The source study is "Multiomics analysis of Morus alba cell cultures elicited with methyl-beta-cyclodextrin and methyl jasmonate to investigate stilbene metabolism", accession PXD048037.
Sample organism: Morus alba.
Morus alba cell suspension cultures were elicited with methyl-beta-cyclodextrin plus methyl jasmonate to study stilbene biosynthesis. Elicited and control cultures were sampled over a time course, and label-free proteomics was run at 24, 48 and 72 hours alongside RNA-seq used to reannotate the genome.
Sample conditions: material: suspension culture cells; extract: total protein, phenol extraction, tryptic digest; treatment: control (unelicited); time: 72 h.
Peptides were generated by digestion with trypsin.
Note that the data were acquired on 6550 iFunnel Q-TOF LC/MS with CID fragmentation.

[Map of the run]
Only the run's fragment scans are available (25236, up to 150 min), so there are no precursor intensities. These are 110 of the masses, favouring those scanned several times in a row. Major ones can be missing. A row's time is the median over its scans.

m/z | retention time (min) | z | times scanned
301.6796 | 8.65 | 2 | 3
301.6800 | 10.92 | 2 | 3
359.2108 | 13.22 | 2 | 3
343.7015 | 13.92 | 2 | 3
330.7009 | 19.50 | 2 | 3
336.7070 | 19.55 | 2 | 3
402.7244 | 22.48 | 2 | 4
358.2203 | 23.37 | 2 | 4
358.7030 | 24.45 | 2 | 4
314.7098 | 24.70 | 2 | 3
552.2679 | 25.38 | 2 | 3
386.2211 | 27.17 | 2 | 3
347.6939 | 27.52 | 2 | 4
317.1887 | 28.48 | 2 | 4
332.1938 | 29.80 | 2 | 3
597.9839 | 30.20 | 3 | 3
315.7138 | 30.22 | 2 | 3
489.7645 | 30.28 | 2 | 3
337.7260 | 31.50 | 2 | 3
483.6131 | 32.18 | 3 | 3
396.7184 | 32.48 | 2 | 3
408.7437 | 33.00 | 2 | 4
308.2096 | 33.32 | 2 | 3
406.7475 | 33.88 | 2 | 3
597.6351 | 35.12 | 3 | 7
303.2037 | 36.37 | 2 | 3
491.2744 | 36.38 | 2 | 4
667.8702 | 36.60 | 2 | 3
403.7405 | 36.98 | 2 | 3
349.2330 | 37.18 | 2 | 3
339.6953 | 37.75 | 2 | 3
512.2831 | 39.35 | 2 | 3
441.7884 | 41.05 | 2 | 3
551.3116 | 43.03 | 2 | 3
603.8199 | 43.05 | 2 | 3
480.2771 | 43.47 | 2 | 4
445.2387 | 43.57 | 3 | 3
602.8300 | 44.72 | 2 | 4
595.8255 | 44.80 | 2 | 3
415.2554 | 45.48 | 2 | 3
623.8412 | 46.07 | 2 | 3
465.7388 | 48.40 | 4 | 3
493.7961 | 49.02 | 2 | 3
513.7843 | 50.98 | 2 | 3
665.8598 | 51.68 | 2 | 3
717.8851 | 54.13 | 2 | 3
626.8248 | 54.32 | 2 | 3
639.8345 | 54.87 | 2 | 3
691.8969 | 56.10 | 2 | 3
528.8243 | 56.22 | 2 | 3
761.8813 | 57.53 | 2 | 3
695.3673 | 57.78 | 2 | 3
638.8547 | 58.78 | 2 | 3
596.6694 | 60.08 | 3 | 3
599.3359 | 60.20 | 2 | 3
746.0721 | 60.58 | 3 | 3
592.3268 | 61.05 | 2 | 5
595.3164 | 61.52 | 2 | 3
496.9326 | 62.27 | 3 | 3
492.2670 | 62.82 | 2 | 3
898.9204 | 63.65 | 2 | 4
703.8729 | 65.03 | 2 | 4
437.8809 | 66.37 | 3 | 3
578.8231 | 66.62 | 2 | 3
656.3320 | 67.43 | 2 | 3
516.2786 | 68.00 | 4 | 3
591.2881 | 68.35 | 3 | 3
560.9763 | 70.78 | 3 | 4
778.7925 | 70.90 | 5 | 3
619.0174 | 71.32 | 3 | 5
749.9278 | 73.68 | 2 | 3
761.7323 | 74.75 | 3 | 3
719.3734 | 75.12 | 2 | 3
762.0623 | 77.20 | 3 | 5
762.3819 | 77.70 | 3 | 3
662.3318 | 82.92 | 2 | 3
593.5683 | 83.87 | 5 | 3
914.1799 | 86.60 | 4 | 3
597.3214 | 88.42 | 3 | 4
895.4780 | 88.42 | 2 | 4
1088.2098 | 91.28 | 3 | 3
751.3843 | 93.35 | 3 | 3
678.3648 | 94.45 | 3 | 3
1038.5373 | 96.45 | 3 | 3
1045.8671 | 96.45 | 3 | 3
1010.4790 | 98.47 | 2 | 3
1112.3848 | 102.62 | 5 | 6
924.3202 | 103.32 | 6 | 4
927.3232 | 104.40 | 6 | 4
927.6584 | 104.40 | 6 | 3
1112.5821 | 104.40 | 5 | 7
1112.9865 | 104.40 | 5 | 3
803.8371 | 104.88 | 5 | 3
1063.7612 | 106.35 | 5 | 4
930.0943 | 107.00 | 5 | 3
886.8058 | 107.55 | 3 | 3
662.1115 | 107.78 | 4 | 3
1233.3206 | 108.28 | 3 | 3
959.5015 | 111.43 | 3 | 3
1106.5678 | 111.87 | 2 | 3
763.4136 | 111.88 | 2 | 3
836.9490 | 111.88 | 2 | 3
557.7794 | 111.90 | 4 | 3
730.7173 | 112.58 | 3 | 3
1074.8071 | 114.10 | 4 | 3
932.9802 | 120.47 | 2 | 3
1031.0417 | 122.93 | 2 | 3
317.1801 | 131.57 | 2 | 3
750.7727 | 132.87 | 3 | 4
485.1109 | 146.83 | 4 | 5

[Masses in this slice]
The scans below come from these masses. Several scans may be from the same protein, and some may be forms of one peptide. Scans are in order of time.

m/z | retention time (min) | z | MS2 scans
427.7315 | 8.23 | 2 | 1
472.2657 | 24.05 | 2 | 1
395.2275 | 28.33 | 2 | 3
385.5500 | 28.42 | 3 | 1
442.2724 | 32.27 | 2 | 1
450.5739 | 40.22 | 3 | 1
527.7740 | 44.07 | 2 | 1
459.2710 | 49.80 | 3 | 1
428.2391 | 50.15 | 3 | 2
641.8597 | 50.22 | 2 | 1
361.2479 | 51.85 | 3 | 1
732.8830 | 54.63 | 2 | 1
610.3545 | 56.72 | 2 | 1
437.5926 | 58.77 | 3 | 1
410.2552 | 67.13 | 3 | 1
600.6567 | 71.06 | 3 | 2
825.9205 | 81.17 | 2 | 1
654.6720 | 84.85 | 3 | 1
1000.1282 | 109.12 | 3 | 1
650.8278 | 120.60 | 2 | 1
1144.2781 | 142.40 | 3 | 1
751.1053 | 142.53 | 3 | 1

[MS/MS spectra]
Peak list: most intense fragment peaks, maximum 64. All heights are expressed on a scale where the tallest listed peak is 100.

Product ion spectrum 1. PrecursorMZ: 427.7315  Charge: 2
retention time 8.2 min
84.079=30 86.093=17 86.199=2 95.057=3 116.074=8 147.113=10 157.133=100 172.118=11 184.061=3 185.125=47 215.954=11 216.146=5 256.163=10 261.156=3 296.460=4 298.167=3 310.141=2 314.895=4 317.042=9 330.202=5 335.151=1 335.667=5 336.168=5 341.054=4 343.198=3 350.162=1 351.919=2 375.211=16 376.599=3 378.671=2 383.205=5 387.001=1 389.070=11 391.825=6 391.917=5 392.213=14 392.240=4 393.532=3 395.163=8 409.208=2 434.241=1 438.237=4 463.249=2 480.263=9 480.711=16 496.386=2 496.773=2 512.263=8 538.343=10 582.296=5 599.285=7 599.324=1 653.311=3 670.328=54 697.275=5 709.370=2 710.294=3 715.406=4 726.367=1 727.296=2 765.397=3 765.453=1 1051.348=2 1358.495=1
Explained peaks:
mz,ion
147.113,y1
375.211,y3
512.263,y4
599.285,y5
670.328,y6
335.667,y6^2
392.213,y7^2
185.125,b2
256.163,b3
343.198,b4
480.263,b5
653.311,y6-NH3
765.397,y7-H2O
383.205,y7-H2O^2
157.133,a2
84.079,immonium K-NH3
86.093,immonium L/I
Sequence: ALASHPMK
Reliability: 0.99
Protein: 4-hydroxy-4-methyl-2-oxoglutarate aldolase (L484_015139, W9SHH1, Morus notabilis)

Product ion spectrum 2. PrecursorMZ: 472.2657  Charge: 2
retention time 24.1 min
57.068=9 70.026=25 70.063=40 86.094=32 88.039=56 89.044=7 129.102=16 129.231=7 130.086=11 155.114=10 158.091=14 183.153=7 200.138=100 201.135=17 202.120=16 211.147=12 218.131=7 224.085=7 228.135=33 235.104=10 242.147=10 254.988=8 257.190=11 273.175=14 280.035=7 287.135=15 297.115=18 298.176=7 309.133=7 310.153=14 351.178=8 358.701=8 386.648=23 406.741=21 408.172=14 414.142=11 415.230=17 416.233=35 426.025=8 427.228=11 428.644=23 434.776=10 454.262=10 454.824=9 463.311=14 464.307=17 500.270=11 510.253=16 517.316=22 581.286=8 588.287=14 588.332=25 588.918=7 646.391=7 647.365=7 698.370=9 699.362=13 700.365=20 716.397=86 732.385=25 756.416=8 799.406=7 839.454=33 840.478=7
Explained peaks:
mz,ion
588.332,y5
716.397,y6
358.701,y6^2
228.135,b2
427.228,b4
129.102,y1-H2O
130.086,y1-NH3
500.270,y4-NH3
698.370,y6-H2O
699.362,y6-NH3
200.138,a2
86.094,immonium L/I
Sequence: NIQAQLEK
Reliability: 0.85
Protein: 60S ribosomal protein L3 (L484_004471, W9S5Y9, Morus notabilis)

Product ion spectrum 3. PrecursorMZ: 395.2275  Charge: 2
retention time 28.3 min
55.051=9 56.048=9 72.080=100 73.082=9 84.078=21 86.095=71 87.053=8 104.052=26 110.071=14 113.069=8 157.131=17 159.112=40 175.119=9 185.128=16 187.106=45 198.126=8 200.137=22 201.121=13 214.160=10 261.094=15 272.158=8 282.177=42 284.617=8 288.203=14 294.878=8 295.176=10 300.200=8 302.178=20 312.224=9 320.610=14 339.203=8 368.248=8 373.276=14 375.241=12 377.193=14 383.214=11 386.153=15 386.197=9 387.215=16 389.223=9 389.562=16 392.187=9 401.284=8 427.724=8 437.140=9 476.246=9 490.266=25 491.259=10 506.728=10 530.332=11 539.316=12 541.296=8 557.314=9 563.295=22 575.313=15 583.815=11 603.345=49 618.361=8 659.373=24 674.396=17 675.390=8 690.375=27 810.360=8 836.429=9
Explained peaks:
mz,ion
175.119,y1
375.241,y3
490.266,y4
603.345,y5
302.178,y5^2
690.375,y6
187.106,b2
282.177,b3-H2O
159.112,a2
201.121,internal SL
72.080,immonium V
86.095,immonium L/I
73.082,immonium V isotope
Sequence: VSLDVTR
Reliability: 0.90
Protein: Beta-fructofuranosidase, insoluble isoenzyme 1 (L484_019157, W9QUN2, Morus notabilis)

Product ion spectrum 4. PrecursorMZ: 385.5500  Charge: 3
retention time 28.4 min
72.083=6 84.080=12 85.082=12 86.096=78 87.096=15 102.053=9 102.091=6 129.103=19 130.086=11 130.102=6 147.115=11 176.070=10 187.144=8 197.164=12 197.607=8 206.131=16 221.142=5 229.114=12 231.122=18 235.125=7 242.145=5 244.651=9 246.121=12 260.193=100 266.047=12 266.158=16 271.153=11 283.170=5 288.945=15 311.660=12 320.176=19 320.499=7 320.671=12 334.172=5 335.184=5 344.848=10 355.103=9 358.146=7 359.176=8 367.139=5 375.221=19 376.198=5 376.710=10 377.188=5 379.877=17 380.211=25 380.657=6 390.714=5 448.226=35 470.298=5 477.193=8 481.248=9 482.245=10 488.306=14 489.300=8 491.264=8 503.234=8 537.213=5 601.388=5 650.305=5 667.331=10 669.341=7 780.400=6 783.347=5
Explained peaks:
mz,ion
147.115,y1
260.193,y2
375.221,y3
488.306,y4
601.388,y5
266.158,b2
667.331,b5
334.172,b5^2
390.714,b6^2
448.226,b7^2
129.103,y1-H2O
130.086,y1-NH3
470.298,y4-H2O
377.188,b3-NH3
650.305,b5-NH3
379.877,parent-NH3^3
84.080,immonium K-NH3
86.096,immonium L/I
Sequence: KHQC[Carbamidomethyl]IIDLK
Reliability: 0.99
Protein: DNA damage-inducible protein 1 (L484_023749, W9RCT4, Morus notabilis)

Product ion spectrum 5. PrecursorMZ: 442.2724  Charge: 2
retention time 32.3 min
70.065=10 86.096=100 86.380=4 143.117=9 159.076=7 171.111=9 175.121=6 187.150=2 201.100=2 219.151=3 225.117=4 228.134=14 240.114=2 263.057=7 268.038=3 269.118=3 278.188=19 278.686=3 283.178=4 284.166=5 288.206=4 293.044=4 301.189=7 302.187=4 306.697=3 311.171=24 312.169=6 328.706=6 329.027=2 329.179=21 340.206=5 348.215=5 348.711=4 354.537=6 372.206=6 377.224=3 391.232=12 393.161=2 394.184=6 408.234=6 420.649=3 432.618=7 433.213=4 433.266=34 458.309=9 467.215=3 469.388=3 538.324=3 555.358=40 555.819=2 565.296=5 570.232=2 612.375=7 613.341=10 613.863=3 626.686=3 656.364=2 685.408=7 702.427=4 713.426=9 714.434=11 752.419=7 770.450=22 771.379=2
Explained peaks:
mz,ion
175.121,y1
288.206,y2
458.309,y4
555.358,y5
278.188,y5^2
328.706,y6^2
713.426,y7
770.450,y8
171.111,b2
228.134,b3
329.179,b4
348.215,y7-H2O^2
348.711,y7-NH3^2
377.224,y8-NH3^2
311.171,b4-H2O
143.117,a2
433.266,parent-H2O^2
159.076,internal GT
70.065,immonium P
86.096,immonium L/I
Sequence: IGGTPAVIR
Reliability: 0.99
Protein: dihydroxy-acid dehydratase (L484_017928, W9R9B5, Morus notabilis)

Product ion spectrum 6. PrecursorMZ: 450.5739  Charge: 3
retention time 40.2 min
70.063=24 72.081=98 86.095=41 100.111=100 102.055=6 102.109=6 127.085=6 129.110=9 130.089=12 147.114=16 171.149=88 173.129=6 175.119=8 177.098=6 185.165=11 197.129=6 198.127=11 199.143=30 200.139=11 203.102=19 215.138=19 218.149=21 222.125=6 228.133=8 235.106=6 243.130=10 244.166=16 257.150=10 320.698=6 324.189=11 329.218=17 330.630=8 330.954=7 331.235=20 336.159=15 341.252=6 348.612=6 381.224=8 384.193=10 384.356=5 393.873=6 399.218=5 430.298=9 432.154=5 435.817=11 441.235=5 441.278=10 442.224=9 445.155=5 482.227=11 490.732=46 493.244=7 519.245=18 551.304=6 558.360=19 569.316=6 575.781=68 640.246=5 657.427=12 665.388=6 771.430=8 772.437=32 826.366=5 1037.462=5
Explained peaks:
mz,ion
147.114,y1
244.166,y2
381.224,y3
490.732,y9^2
1037.462,y10
519.245,y10^2
575.781,y11^2
384.193,y11^3
199.143,b2
130.089,y1-NH3
482.227,y9-NH3^2
171.149,a2
70.063,immonium P
72.081,immonium V
86.095,immonium L/I
Sequence: VVIGPGGDSWHPK via the M+1 peak
Reliability: 0.99
Protein: Small ribosomal subunit protein mS35 mitochondrial conserved domain-containing protein (L484_013264, W9S469, Morus notabilis)

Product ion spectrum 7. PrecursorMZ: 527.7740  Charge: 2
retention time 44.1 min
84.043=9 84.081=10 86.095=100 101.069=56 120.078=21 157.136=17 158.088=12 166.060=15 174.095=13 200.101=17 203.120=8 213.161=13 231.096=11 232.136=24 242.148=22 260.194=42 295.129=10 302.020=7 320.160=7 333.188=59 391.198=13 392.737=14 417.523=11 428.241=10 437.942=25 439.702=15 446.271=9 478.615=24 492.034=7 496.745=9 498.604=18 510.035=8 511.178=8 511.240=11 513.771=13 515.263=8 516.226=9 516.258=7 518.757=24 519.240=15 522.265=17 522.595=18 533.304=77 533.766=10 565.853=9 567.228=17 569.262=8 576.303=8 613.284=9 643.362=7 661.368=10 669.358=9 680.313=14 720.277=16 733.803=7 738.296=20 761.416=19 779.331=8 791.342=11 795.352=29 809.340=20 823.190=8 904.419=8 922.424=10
Against scan 4, this peptide measures about 100.09 Da lighter. Shared peaks include that scan's y2. Moved by the same mass: scan 4's b2 to 166.060 (b1 here), b5 to 567.228 (b4 here).
Explained peaks:
mz,ion
260.194,y2
761.416,y6
166.060,b1
567.228,b4
680.313,b5
518.757,parent-H2O^2
515.263,internal QC[Carbamidomethyl]II
84.043,immonium Q-NH3
84.081,immonium K-NH3
86.095,immonium L/I
101.069,immonium Q
Sequence: [Formyl]-HQC[Carbamidomethyl]IIDLK
Reliability: 0.50
Protein: DNA damage-inducible protein 1 (L484_023749, W9RCT4, Morus notabilis), if the peptide is right

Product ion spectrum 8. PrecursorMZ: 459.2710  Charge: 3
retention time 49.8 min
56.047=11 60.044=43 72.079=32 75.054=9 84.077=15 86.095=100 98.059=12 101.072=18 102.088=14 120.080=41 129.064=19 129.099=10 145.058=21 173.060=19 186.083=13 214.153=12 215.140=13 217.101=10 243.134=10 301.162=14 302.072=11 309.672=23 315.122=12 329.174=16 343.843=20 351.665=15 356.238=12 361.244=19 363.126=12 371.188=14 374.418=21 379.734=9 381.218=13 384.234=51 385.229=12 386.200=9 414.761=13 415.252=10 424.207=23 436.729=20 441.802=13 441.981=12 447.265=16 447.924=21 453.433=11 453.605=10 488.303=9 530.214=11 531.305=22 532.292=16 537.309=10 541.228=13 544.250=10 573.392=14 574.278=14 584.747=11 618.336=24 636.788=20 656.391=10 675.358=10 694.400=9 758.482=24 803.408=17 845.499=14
Explained peaks:
mz,ion
361.244,y3
573.392,y5
758.482,y7
845.499,y8
384.234,b3
531.305,b4
618.336,b5
309.672,b5^2
675.358,b6
803.408,b7
301.162,b5-NH3^2
329.174,b6-H2O^2
356.238,a3
453.605,parent-NH3^3
60.044,immonium S
72.079,immonium V
86.095,immonium L/I
101.072,immonium Q
120.080,immonium F
Sequence: RQVFSGQIVTLK
Reliability: 0.90
Protein: 4-hydroxy-4-methyl-2-oxoglutarate aldolase (L484_015139, W9SHH1, Morus notabilis)

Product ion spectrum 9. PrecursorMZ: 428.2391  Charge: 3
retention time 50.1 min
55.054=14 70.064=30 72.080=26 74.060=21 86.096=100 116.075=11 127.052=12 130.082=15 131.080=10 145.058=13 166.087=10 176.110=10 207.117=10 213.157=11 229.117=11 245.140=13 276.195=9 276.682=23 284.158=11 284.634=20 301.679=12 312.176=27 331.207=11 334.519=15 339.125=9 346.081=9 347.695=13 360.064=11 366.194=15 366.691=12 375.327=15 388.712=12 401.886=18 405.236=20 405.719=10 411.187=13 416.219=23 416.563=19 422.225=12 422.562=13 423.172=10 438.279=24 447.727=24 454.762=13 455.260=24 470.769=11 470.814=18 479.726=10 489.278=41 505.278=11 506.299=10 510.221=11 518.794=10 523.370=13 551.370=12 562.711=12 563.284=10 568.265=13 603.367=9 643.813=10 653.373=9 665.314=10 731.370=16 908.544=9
Explained peaks:
mz,ion
331.207,y3
489.278,y5
245.140,y5^2
301.679,y6^2
229.117,b2
568.265,b6
518.794,y11-H2O^2
422.562,parent-NH3^3
70.064,immonium P
72.080,immonium V
86.096,immonium L/I
Sequence: IDGGPQILSAGVR
Reliability: 0.85
Protein: GBF-interacting protein 1 N-terminal domain-containing protein (L484_013447, W9QL32, Morus notabilis)

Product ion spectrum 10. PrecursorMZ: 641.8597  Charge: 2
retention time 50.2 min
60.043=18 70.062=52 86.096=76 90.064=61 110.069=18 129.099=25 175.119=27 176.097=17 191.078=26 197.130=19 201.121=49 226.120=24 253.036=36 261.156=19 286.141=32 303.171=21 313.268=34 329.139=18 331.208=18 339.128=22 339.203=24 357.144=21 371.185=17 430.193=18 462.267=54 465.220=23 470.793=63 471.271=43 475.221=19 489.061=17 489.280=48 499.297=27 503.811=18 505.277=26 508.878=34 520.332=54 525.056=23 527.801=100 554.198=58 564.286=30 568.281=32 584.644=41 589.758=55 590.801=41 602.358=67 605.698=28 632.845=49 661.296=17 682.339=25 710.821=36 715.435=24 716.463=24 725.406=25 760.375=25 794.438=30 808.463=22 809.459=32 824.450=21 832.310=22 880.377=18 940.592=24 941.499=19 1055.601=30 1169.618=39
Explained peaks:
mz,ion
175.119,y1
331.208,y3
489.280,y5
602.358,y6
715.435,y7
499.297,y10^2
527.801,y11^2
1169.618,y12
286.141,b3
568.281,b6
794.438,b8
471.271,y5-H2O
462.267,y9-NH3^2
201.121,a2
632.845,parent-H2O^2
339.203,internal PQI
60.043,immonium S
70.062,immonium P
86.096,immonium L/I
Sequence: IDGGPQILSAGVR
Reliability: 0.99
Protein: GBF-interacting protein 1 N-terminal domain-containing protein (L484_013447, W9QL32, Morus notabilis)

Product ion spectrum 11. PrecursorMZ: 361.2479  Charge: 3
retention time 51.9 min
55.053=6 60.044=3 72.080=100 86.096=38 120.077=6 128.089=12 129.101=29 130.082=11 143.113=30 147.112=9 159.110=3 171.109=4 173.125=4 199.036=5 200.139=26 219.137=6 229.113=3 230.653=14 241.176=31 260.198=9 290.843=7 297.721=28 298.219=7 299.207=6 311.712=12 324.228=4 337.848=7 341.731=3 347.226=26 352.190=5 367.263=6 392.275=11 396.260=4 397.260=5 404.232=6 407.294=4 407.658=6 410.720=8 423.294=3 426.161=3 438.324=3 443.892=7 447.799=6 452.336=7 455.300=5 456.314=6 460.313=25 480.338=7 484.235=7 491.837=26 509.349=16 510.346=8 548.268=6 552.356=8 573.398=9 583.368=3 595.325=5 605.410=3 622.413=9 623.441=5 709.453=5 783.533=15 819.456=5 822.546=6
Explained peaks:
mz,ion
147.112,y1
260.198,y2
347.226,y3
460.313,y4
573.398,y5
783.533,y7
392.275,y7^2
456.314,y8^2
491.837,y9^2
299.207,b3
396.260,b4
509.349,b5
311.712,b6^2
822.546,b8
129.101,y1-H2O
447.799,y8-NH3^2
605.410,b6-NH3
200.139,internal AK
324.228,internal PIL
60.044,immonium S
72.080,immonium V
86.096,immonium L/I
Sequence: VAKPILLSIK
Reliability: 0.99
Protein: RAN GTPase-activating protein 1 (L484_025069, W9QKM4, Morus notabilis)

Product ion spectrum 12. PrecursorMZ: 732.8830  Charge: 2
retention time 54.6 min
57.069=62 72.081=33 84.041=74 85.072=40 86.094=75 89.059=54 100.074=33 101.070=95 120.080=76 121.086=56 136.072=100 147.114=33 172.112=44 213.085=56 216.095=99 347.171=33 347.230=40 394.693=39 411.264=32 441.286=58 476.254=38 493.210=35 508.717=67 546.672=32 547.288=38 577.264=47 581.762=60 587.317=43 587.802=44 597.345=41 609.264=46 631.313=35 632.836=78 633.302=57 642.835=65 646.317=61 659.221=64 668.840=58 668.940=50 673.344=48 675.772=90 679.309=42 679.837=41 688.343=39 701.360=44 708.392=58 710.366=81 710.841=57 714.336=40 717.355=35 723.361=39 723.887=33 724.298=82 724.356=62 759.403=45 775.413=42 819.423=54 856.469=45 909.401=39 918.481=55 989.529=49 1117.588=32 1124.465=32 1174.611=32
Explained peaks:
mz,ion
147.114,y1
347.230,y3
918.481,y8
989.529,y9
1117.588,y10
632.836,y11^2
476.254,b4
547.288,b5
723.887,parent-H2O^2
86.094,immonium L/I
101.070,immonium Q
120.080,immonium F
Sequence: LSFQAQQDISSLK
Reliability: 0.90
Protein: Putative ADP-ribosylation factor GTPase-activating protein AGD9 (L484_023249, W9RN38, Morus notabilis)

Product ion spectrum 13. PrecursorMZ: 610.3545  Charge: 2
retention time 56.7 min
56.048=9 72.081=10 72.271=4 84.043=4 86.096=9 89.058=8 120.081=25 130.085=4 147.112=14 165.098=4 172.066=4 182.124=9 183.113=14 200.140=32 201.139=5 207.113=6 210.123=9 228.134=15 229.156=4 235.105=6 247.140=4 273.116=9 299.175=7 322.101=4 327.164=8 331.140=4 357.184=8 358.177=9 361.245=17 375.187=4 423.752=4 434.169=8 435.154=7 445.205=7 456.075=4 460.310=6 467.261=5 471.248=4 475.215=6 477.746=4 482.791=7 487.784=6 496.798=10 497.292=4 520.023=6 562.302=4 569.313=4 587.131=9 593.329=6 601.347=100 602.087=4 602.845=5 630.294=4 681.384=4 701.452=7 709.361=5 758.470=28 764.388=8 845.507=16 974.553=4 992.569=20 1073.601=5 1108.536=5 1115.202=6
Compared with scan 8, this peptide measures about 156.10 Da lighter. The peaks in common include that scan's y3, y7 and y8. Shifted by that mass: that scan's b3 to 228.134 (b2 here).
Explained peaks:
mz,ion
147.112,y1
361.245,y3
460.310,y4
701.452,y6
758.470,y7
845.507,y8
992.569,y9
496.798,y9^2
228.134,b2
1073.601,b10
130.085,y1-NH3
974.553,y9-H2O
487.784,y9-H2O^2
210.123,b2-H2O
358.177,b3-NH3
445.205,b4-NH3
630.294,b6-NH3
200.140,a2
601.347,parent-H2O^2
207.113,internal FS-CO
235.105,internal FS
273.116,internal SGQ
72.081,immonium V
84.043,immonium Q-NH3
86.096,immonium L/I
120.081,immonium F
Sequence: QVFSGQIVTLK
Reliability: 0.99
Protein: 4-hydroxy-4-methyl-2-oxoglutarate aldolase (L484_015139, W9SHH1, Morus notabilis)

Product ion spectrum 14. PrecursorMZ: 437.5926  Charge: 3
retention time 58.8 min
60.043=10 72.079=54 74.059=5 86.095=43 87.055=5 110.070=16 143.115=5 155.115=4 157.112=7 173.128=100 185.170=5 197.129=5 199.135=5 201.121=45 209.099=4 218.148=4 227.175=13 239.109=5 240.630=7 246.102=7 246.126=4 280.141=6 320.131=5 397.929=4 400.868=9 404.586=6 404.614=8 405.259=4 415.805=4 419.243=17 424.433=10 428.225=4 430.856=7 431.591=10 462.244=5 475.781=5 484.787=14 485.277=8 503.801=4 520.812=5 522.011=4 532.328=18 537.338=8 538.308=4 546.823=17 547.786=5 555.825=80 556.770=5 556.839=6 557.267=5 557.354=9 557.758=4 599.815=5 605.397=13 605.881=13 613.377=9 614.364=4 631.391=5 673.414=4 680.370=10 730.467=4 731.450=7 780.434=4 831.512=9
Explained peaks:
mz,ion
419.243,y3
532.328,y4
631.391,y5
730.467,y6
831.512,y7
484.787,y8^2
555.825,y10^2
201.121,b2
240.630,b5^2
680.370,b7
614.364,y5-NH3
475.781,y8-H2O^2
546.823,y10-H2O^2
462.244,b5-H2O
60.043,a1
173.128,a2
431.591,parent-H2O^3
227.175,internal LL
280.141,internal AAH
72.079,immonium V
74.059,immonium T
86.095,immonium L/I
110.070,immonium H
Sequence: SIAAHTVVLLMR
Reliability: 0.99
Protein: 2-C-methyl-D-erythritol 2,4-cyclodiphosphate synthase (L484_006708, W9SB94, Morus notabilis)

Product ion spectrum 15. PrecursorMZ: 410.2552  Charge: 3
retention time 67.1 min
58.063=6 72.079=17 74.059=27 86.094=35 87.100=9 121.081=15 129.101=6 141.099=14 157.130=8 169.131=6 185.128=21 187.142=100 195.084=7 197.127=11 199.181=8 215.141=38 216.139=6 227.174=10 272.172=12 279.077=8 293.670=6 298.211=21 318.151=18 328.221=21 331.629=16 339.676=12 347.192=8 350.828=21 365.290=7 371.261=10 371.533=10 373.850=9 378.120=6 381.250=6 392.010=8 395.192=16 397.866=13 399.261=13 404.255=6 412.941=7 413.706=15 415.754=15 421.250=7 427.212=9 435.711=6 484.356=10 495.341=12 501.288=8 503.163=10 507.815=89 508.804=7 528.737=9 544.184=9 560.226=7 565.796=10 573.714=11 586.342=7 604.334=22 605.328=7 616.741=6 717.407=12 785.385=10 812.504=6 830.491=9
Explained peaks:
mz,ion
74.059,y1^2
604.334,y5
717.407,y6
830.491,y7
415.754,y7^2
507.815,y9^2
215.141,b2
328.221,b3
399.261,b4
129.101,y1-H2O
197.127,b2-H2O
381.250,b4-H2O
187.142,a2
404.255,parent-H2O^3
185.128,internal LA
199.181,internal LL-CO
227.174,internal LL
298.211,internal LLA
86.094,immonium L/I
Sequence: TLLALIEEAKK
Reliability: 0.98
Protein: Small ribosomal subunit protein mS35 mitochondrial conserved domain-containing protein (L484_013264, W9S469, Morus notabilis)

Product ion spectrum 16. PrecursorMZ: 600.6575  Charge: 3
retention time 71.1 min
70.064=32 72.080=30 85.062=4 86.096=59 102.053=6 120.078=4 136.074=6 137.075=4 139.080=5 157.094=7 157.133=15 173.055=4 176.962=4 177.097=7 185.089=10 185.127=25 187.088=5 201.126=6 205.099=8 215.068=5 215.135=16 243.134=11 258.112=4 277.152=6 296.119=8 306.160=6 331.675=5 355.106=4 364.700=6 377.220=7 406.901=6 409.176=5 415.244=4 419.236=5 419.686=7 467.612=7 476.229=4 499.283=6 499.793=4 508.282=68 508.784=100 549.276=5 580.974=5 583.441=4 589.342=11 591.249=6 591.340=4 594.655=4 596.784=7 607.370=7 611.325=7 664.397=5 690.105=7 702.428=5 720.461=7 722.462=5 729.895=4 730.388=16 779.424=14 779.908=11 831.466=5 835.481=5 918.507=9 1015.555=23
Explained peaks:
mz,ion
607.370,y5
720.461,y6
835.481,y7
729.895,y13^2
779.424,y14^2
243.134,b2
215.135,a2
594.655,parent-H2O^3
72.080,immonium V
86.096,immonium L/I
136.074,immonium Y
Sequence: EIVGNHSDIDIYLALK
Reliability: 0.90
Protein: GBF-interacting protein 1 N-terminal domain-containing protein (L484_013447, W9QL32, Morus notabilis)

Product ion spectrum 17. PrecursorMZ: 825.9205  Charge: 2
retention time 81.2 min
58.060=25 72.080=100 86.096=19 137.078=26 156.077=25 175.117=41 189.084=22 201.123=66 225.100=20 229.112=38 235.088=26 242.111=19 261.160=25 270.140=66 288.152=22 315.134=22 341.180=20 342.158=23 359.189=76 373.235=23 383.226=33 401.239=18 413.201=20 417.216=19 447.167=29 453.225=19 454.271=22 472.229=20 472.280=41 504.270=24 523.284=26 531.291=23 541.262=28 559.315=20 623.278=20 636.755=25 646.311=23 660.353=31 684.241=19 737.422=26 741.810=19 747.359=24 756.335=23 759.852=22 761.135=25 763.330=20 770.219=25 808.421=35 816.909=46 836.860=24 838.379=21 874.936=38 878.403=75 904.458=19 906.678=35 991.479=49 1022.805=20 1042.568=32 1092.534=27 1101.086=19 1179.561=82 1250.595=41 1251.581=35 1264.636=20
Explained peaks:
mz,ion
175.117,y1
531.291,y4
646.311,y5
747.359,y6
878.403,y7
991.479,y8
1092.534,y9
1179.561,y10
1250.595,y11
201.123,b2
288.152,b3
401.239,b4
472.280,b5
559.315,b6
660.353,b7
270.140,b3-H2O
383.226,b4-H2O
454.271,b5-H2O
816.909,parent-H2O^2
359.189,internal SSLA
86.096,immonium L/I
Sequence: LSSLASTLMTDLQDR
Reliability: 0.99
Protein: Putative ADP-ribosylation factor GTPase-activating protein AGD9 (L484_023249, W9RN38, Morus notabilis)

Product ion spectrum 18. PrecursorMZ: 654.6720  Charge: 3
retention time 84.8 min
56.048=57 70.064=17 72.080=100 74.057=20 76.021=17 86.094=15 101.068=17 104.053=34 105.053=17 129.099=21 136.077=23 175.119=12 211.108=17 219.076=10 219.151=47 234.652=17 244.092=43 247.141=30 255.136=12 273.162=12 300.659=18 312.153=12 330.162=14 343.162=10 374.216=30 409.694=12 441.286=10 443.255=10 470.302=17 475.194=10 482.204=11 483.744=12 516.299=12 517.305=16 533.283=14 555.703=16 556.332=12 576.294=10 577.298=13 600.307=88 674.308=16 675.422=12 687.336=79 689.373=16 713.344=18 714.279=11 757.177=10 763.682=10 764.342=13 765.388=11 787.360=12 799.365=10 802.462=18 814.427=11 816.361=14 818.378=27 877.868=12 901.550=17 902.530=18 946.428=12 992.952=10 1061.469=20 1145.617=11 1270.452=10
Explained peaks:
mz,ion
175.119,y1
374.216,y3
600.307,y5
300.659,y5^2
687.336,y6
818.378,y7
409.694,y7^2
946.428,y8
1061.469,y9
247.141,b2
576.294,b5
802.462,b7
901.550,b8
219.151,a2
244.092,internal DQ
312.153,internal ISE-H2O
330.162,internal ISE
343.162,internal VDQ
70.064,immonium P
72.080,immonium V
86.094,immonium L/I
104.053,immonium M
Sequence: VFISELLVDQMSPEAQR
Reliability: 0.99
Protein: 2-oxoadipate dioxygenase/decarboxylase (L484_021088, W9R1L8, Morus notabilis)

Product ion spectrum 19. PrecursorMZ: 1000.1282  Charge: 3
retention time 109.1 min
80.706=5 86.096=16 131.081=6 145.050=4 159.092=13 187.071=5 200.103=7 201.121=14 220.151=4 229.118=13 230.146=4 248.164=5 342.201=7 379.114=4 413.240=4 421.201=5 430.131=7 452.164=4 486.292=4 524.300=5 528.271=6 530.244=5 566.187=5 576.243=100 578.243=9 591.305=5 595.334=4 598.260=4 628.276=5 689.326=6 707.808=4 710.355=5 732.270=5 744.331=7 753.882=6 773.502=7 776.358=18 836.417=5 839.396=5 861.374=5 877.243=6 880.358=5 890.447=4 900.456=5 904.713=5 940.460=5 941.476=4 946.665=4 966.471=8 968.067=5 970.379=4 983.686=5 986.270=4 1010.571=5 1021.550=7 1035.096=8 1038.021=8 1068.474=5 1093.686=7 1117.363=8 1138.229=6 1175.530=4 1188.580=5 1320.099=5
Explained peaks:
mz,ion
576.243,y5
689.326,y6
776.358,y7
1175.530,y11
229.118,b2
342.201,b3
413.240,b4
528.271,b5
1188.580,b11
1320.099,y24-H2O^2
940.460,b9-H2O
201.121,a2
187.071,internal AD
200.103,internal AQ
86.096,immonium L/I
159.092,immonium W
Sequence: DLIADSIETVMSAQWYDGNISIPGC[Carbamidomethyl]DK
Reliability: 0.90
Protein: dihydroxy-acid dehydratase (L484_017928, W9R9B5, Morus notabilis)

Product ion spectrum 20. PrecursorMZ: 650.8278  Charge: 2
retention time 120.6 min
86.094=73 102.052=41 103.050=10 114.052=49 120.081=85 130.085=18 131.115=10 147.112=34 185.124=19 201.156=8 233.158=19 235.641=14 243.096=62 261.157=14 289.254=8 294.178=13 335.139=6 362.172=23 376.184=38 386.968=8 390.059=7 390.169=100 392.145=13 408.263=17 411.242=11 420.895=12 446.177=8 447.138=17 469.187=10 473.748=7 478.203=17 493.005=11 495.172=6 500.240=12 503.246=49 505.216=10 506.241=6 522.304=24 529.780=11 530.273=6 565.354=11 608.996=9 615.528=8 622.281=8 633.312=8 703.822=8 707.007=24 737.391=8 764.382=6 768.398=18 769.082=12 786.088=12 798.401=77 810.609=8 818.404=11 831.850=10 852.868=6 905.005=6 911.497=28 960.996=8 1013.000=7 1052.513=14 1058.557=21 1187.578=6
Explained peaks:
mz,ion
147.112,y1
294.178,y2
798.401,y6
911.497,y7
1058.557,y8
529.780,y8^2
1187.578,y9
243.096,b2
390.169,b3
503.246,b4
130.085,y1-NH3
633.312,y5-H2O
362.172,a3
261.157,internal FL
376.184,internal DIF
392.145,internal FED
86.094,immonium L/I
120.081,immonium F
Sequence: [Acetyl]-AEFLFEDIFK
Reliability: 0.99
Protein: DNA-directed RNA polymerases I, II, and III subunit RPABC3 (L484_007786, W9RPZ0, Morus notabilis)

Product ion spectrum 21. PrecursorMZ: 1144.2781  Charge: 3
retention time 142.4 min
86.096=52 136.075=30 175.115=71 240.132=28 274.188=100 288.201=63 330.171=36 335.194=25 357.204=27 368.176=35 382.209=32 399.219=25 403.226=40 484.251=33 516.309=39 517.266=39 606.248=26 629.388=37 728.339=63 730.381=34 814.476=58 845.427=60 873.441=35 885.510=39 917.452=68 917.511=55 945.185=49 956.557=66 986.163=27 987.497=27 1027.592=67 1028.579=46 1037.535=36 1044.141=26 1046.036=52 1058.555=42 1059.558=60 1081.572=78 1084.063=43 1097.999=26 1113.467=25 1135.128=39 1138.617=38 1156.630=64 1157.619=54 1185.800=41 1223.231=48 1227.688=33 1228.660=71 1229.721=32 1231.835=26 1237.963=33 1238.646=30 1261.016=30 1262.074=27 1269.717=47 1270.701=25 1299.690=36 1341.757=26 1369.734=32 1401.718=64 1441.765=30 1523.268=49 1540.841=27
Explained peaks: -
Sequence: unassigned

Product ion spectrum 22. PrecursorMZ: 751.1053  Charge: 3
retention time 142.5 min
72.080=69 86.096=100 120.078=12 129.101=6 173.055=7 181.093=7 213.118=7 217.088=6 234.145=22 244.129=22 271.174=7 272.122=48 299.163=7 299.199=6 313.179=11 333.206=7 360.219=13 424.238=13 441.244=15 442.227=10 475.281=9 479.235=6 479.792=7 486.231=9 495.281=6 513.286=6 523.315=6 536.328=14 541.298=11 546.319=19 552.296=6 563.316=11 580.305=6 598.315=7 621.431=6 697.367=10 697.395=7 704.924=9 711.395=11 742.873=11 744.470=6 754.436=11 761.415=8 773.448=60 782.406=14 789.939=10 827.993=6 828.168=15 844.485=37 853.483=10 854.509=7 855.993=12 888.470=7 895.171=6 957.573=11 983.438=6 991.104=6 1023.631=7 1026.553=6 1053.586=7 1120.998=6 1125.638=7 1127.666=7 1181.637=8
Explained peaks:
mz,ion
234.145,y2
333.206,y3
475.281,y5
546.319,y6
773.448,y9
844.485,y10
957.573,y11
1127.666,y13
855.993,y20^2
173.055,b2
272.122,b3
442.227,b5
541.298,b6
598.315,b7
711.395,b8
853.483,b10
1181.637,b14
129.101,y1-H2O
580.305,b7-H2O
244.129,a3
72.080,immonium V
86.096,immonium L/I
Sequence: DGVIGVGIAATAVGLIAGGIAAAVSK
Reliability: 0.99
Protein: Mitochondrial fission 1 protein (L484_002548, W9S2K9, Morus notabilis)

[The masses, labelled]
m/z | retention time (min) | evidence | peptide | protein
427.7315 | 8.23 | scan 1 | ALASHPMK | 4-hydroxy-4-methyl-2-oxoglutarate aldolase (W9SHH1)
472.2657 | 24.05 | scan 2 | NIQAQLEK | 60S ribosomal protein L3 (W9S5Y9)
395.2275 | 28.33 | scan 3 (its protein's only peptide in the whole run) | VSLDVTR | Beta-fructofuranosidase, insoluble isoenzyme 1 (W9QUN2) (rests on one peptide)
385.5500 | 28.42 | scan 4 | KHQC[Carbamidomethyl]IIDLK | DNA damage-inducible protein 1 (W9RCT4)
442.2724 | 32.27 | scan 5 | IGGTPAVIR | dihydroxy-acid dehydratase (W9R9B5)
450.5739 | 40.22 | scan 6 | VVIGPGGDSWHPK via the M+1 peak | Small ribosomal subunit protein mS35 mitochondrial conserved domain-containing protein (W9S469)
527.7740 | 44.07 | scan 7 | [Formyl]-HQC[Carbamidomethyl]IIDLK (uncertain) | DNA damage-inducible protein 1 (W9RCT4), if the peptide is right
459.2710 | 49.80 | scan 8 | RQVFSGQIVTLK | 4-hydroxy-4-methyl-2-oxoglutarate aldolase (W9SHH1)
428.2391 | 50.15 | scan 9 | IDGGPQILSAGVR | GBF-interacting protein 1 N-terminal domain-containing protein (W9QL32)
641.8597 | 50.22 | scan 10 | IDGGPQILSAGVR | GBF-interacting protein 1 N-terminal domain-containing protein (W9QL32)
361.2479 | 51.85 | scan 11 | VAKPILLSIK | RAN GTPase-activating protein 1 (W9QKM4)
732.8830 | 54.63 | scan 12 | LSFQAQQDISSLK | Putative ADP-ribosylation factor GTPase-activating protein AGD9 (W9RN38)
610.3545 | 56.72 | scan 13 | QVFSGQIVTLK | 4-hydroxy-4-methyl-2-oxoglutarate aldolase (W9SHH1)
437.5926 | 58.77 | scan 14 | SIAAHTVVLLMR | 2-C-methyl-D-erythritol 2,4-cyclodiphosphate synthase (W9SB94)
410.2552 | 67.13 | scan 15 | TLLALIEEAKK | Small ribosomal subunit protein mS35 mitochondrial conserved domain-containing protein (W9S469)
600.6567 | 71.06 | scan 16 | EIVGNHSDIDIYLALK | GBF-interacting protein 1 N-terminal domain-containing protein (W9QL32)
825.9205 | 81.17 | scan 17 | LSSLASTLMTDLQDR | Putative ADP-ribosylation factor GTPase-activating protein AGD9 (W9RN38)
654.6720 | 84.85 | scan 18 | VFISELLVDQMSPEAQR | 2-oxoadipate dioxygenase/decarboxylase (W9R1L8)
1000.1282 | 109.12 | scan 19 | DLIADSIETVMSAQWYDGNISIPGC[Carbamidomethyl]DK | dihydroxy-acid dehydratase (W9R9B5)
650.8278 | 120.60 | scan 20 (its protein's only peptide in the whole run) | [Acetyl]-AEFLFEDIFK | DNA-directed RNA polymerases I, II, and III subunit RPABC3 (W9RPZ0) (rests on one peptide)
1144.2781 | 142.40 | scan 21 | unknown | -
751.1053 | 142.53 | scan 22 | DGVIGVGIAATAVGLIAGGIAAAVSK | Mitochondrial fission 1 protein (W9S2K9)

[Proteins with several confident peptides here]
- Scans 1, 8 and 13: 3 peptides of 4-hydroxy-4-methyl-2-oxoglutarate aldolase (L484_015139, W9SHH1, Morus notabilis). These scans cover residues 35-46 and 117-124 of its 166 residues.
- Scans 5 and 19: 2 peptides of dihydroxy-acid dehydratase (L484_017928, W9R9B5, Morus notabilis). These scans cover residues 147-173 and 369-377 of its 606 residues.
- Scans 6 and 15: 2 peptides of Small ribosomal subunit protein mS35 mitochondrial conserved domain-containing protein (L484_013264, W9S469, Morus notabilis). These scans cover residues 292-304 and 362-372 of its 414 residues.
- Scans 9, 10 and 16: 2 peptides of GBF-interacting protein 1 N-terminal domain-containing protein (L484_013447, W9QL32, Morus notabilis). These scans cover residues 7-19 and 27-42 of its 854 residues.
- Scans 12 and 17: 2 peptides of Putative ADP-ribosylation factor GTPase-activating protein AGD9 (L484_023249, W9RN38, Morus notabilis). These scans cover residues 366-378 and 388-402 of its 404 residues.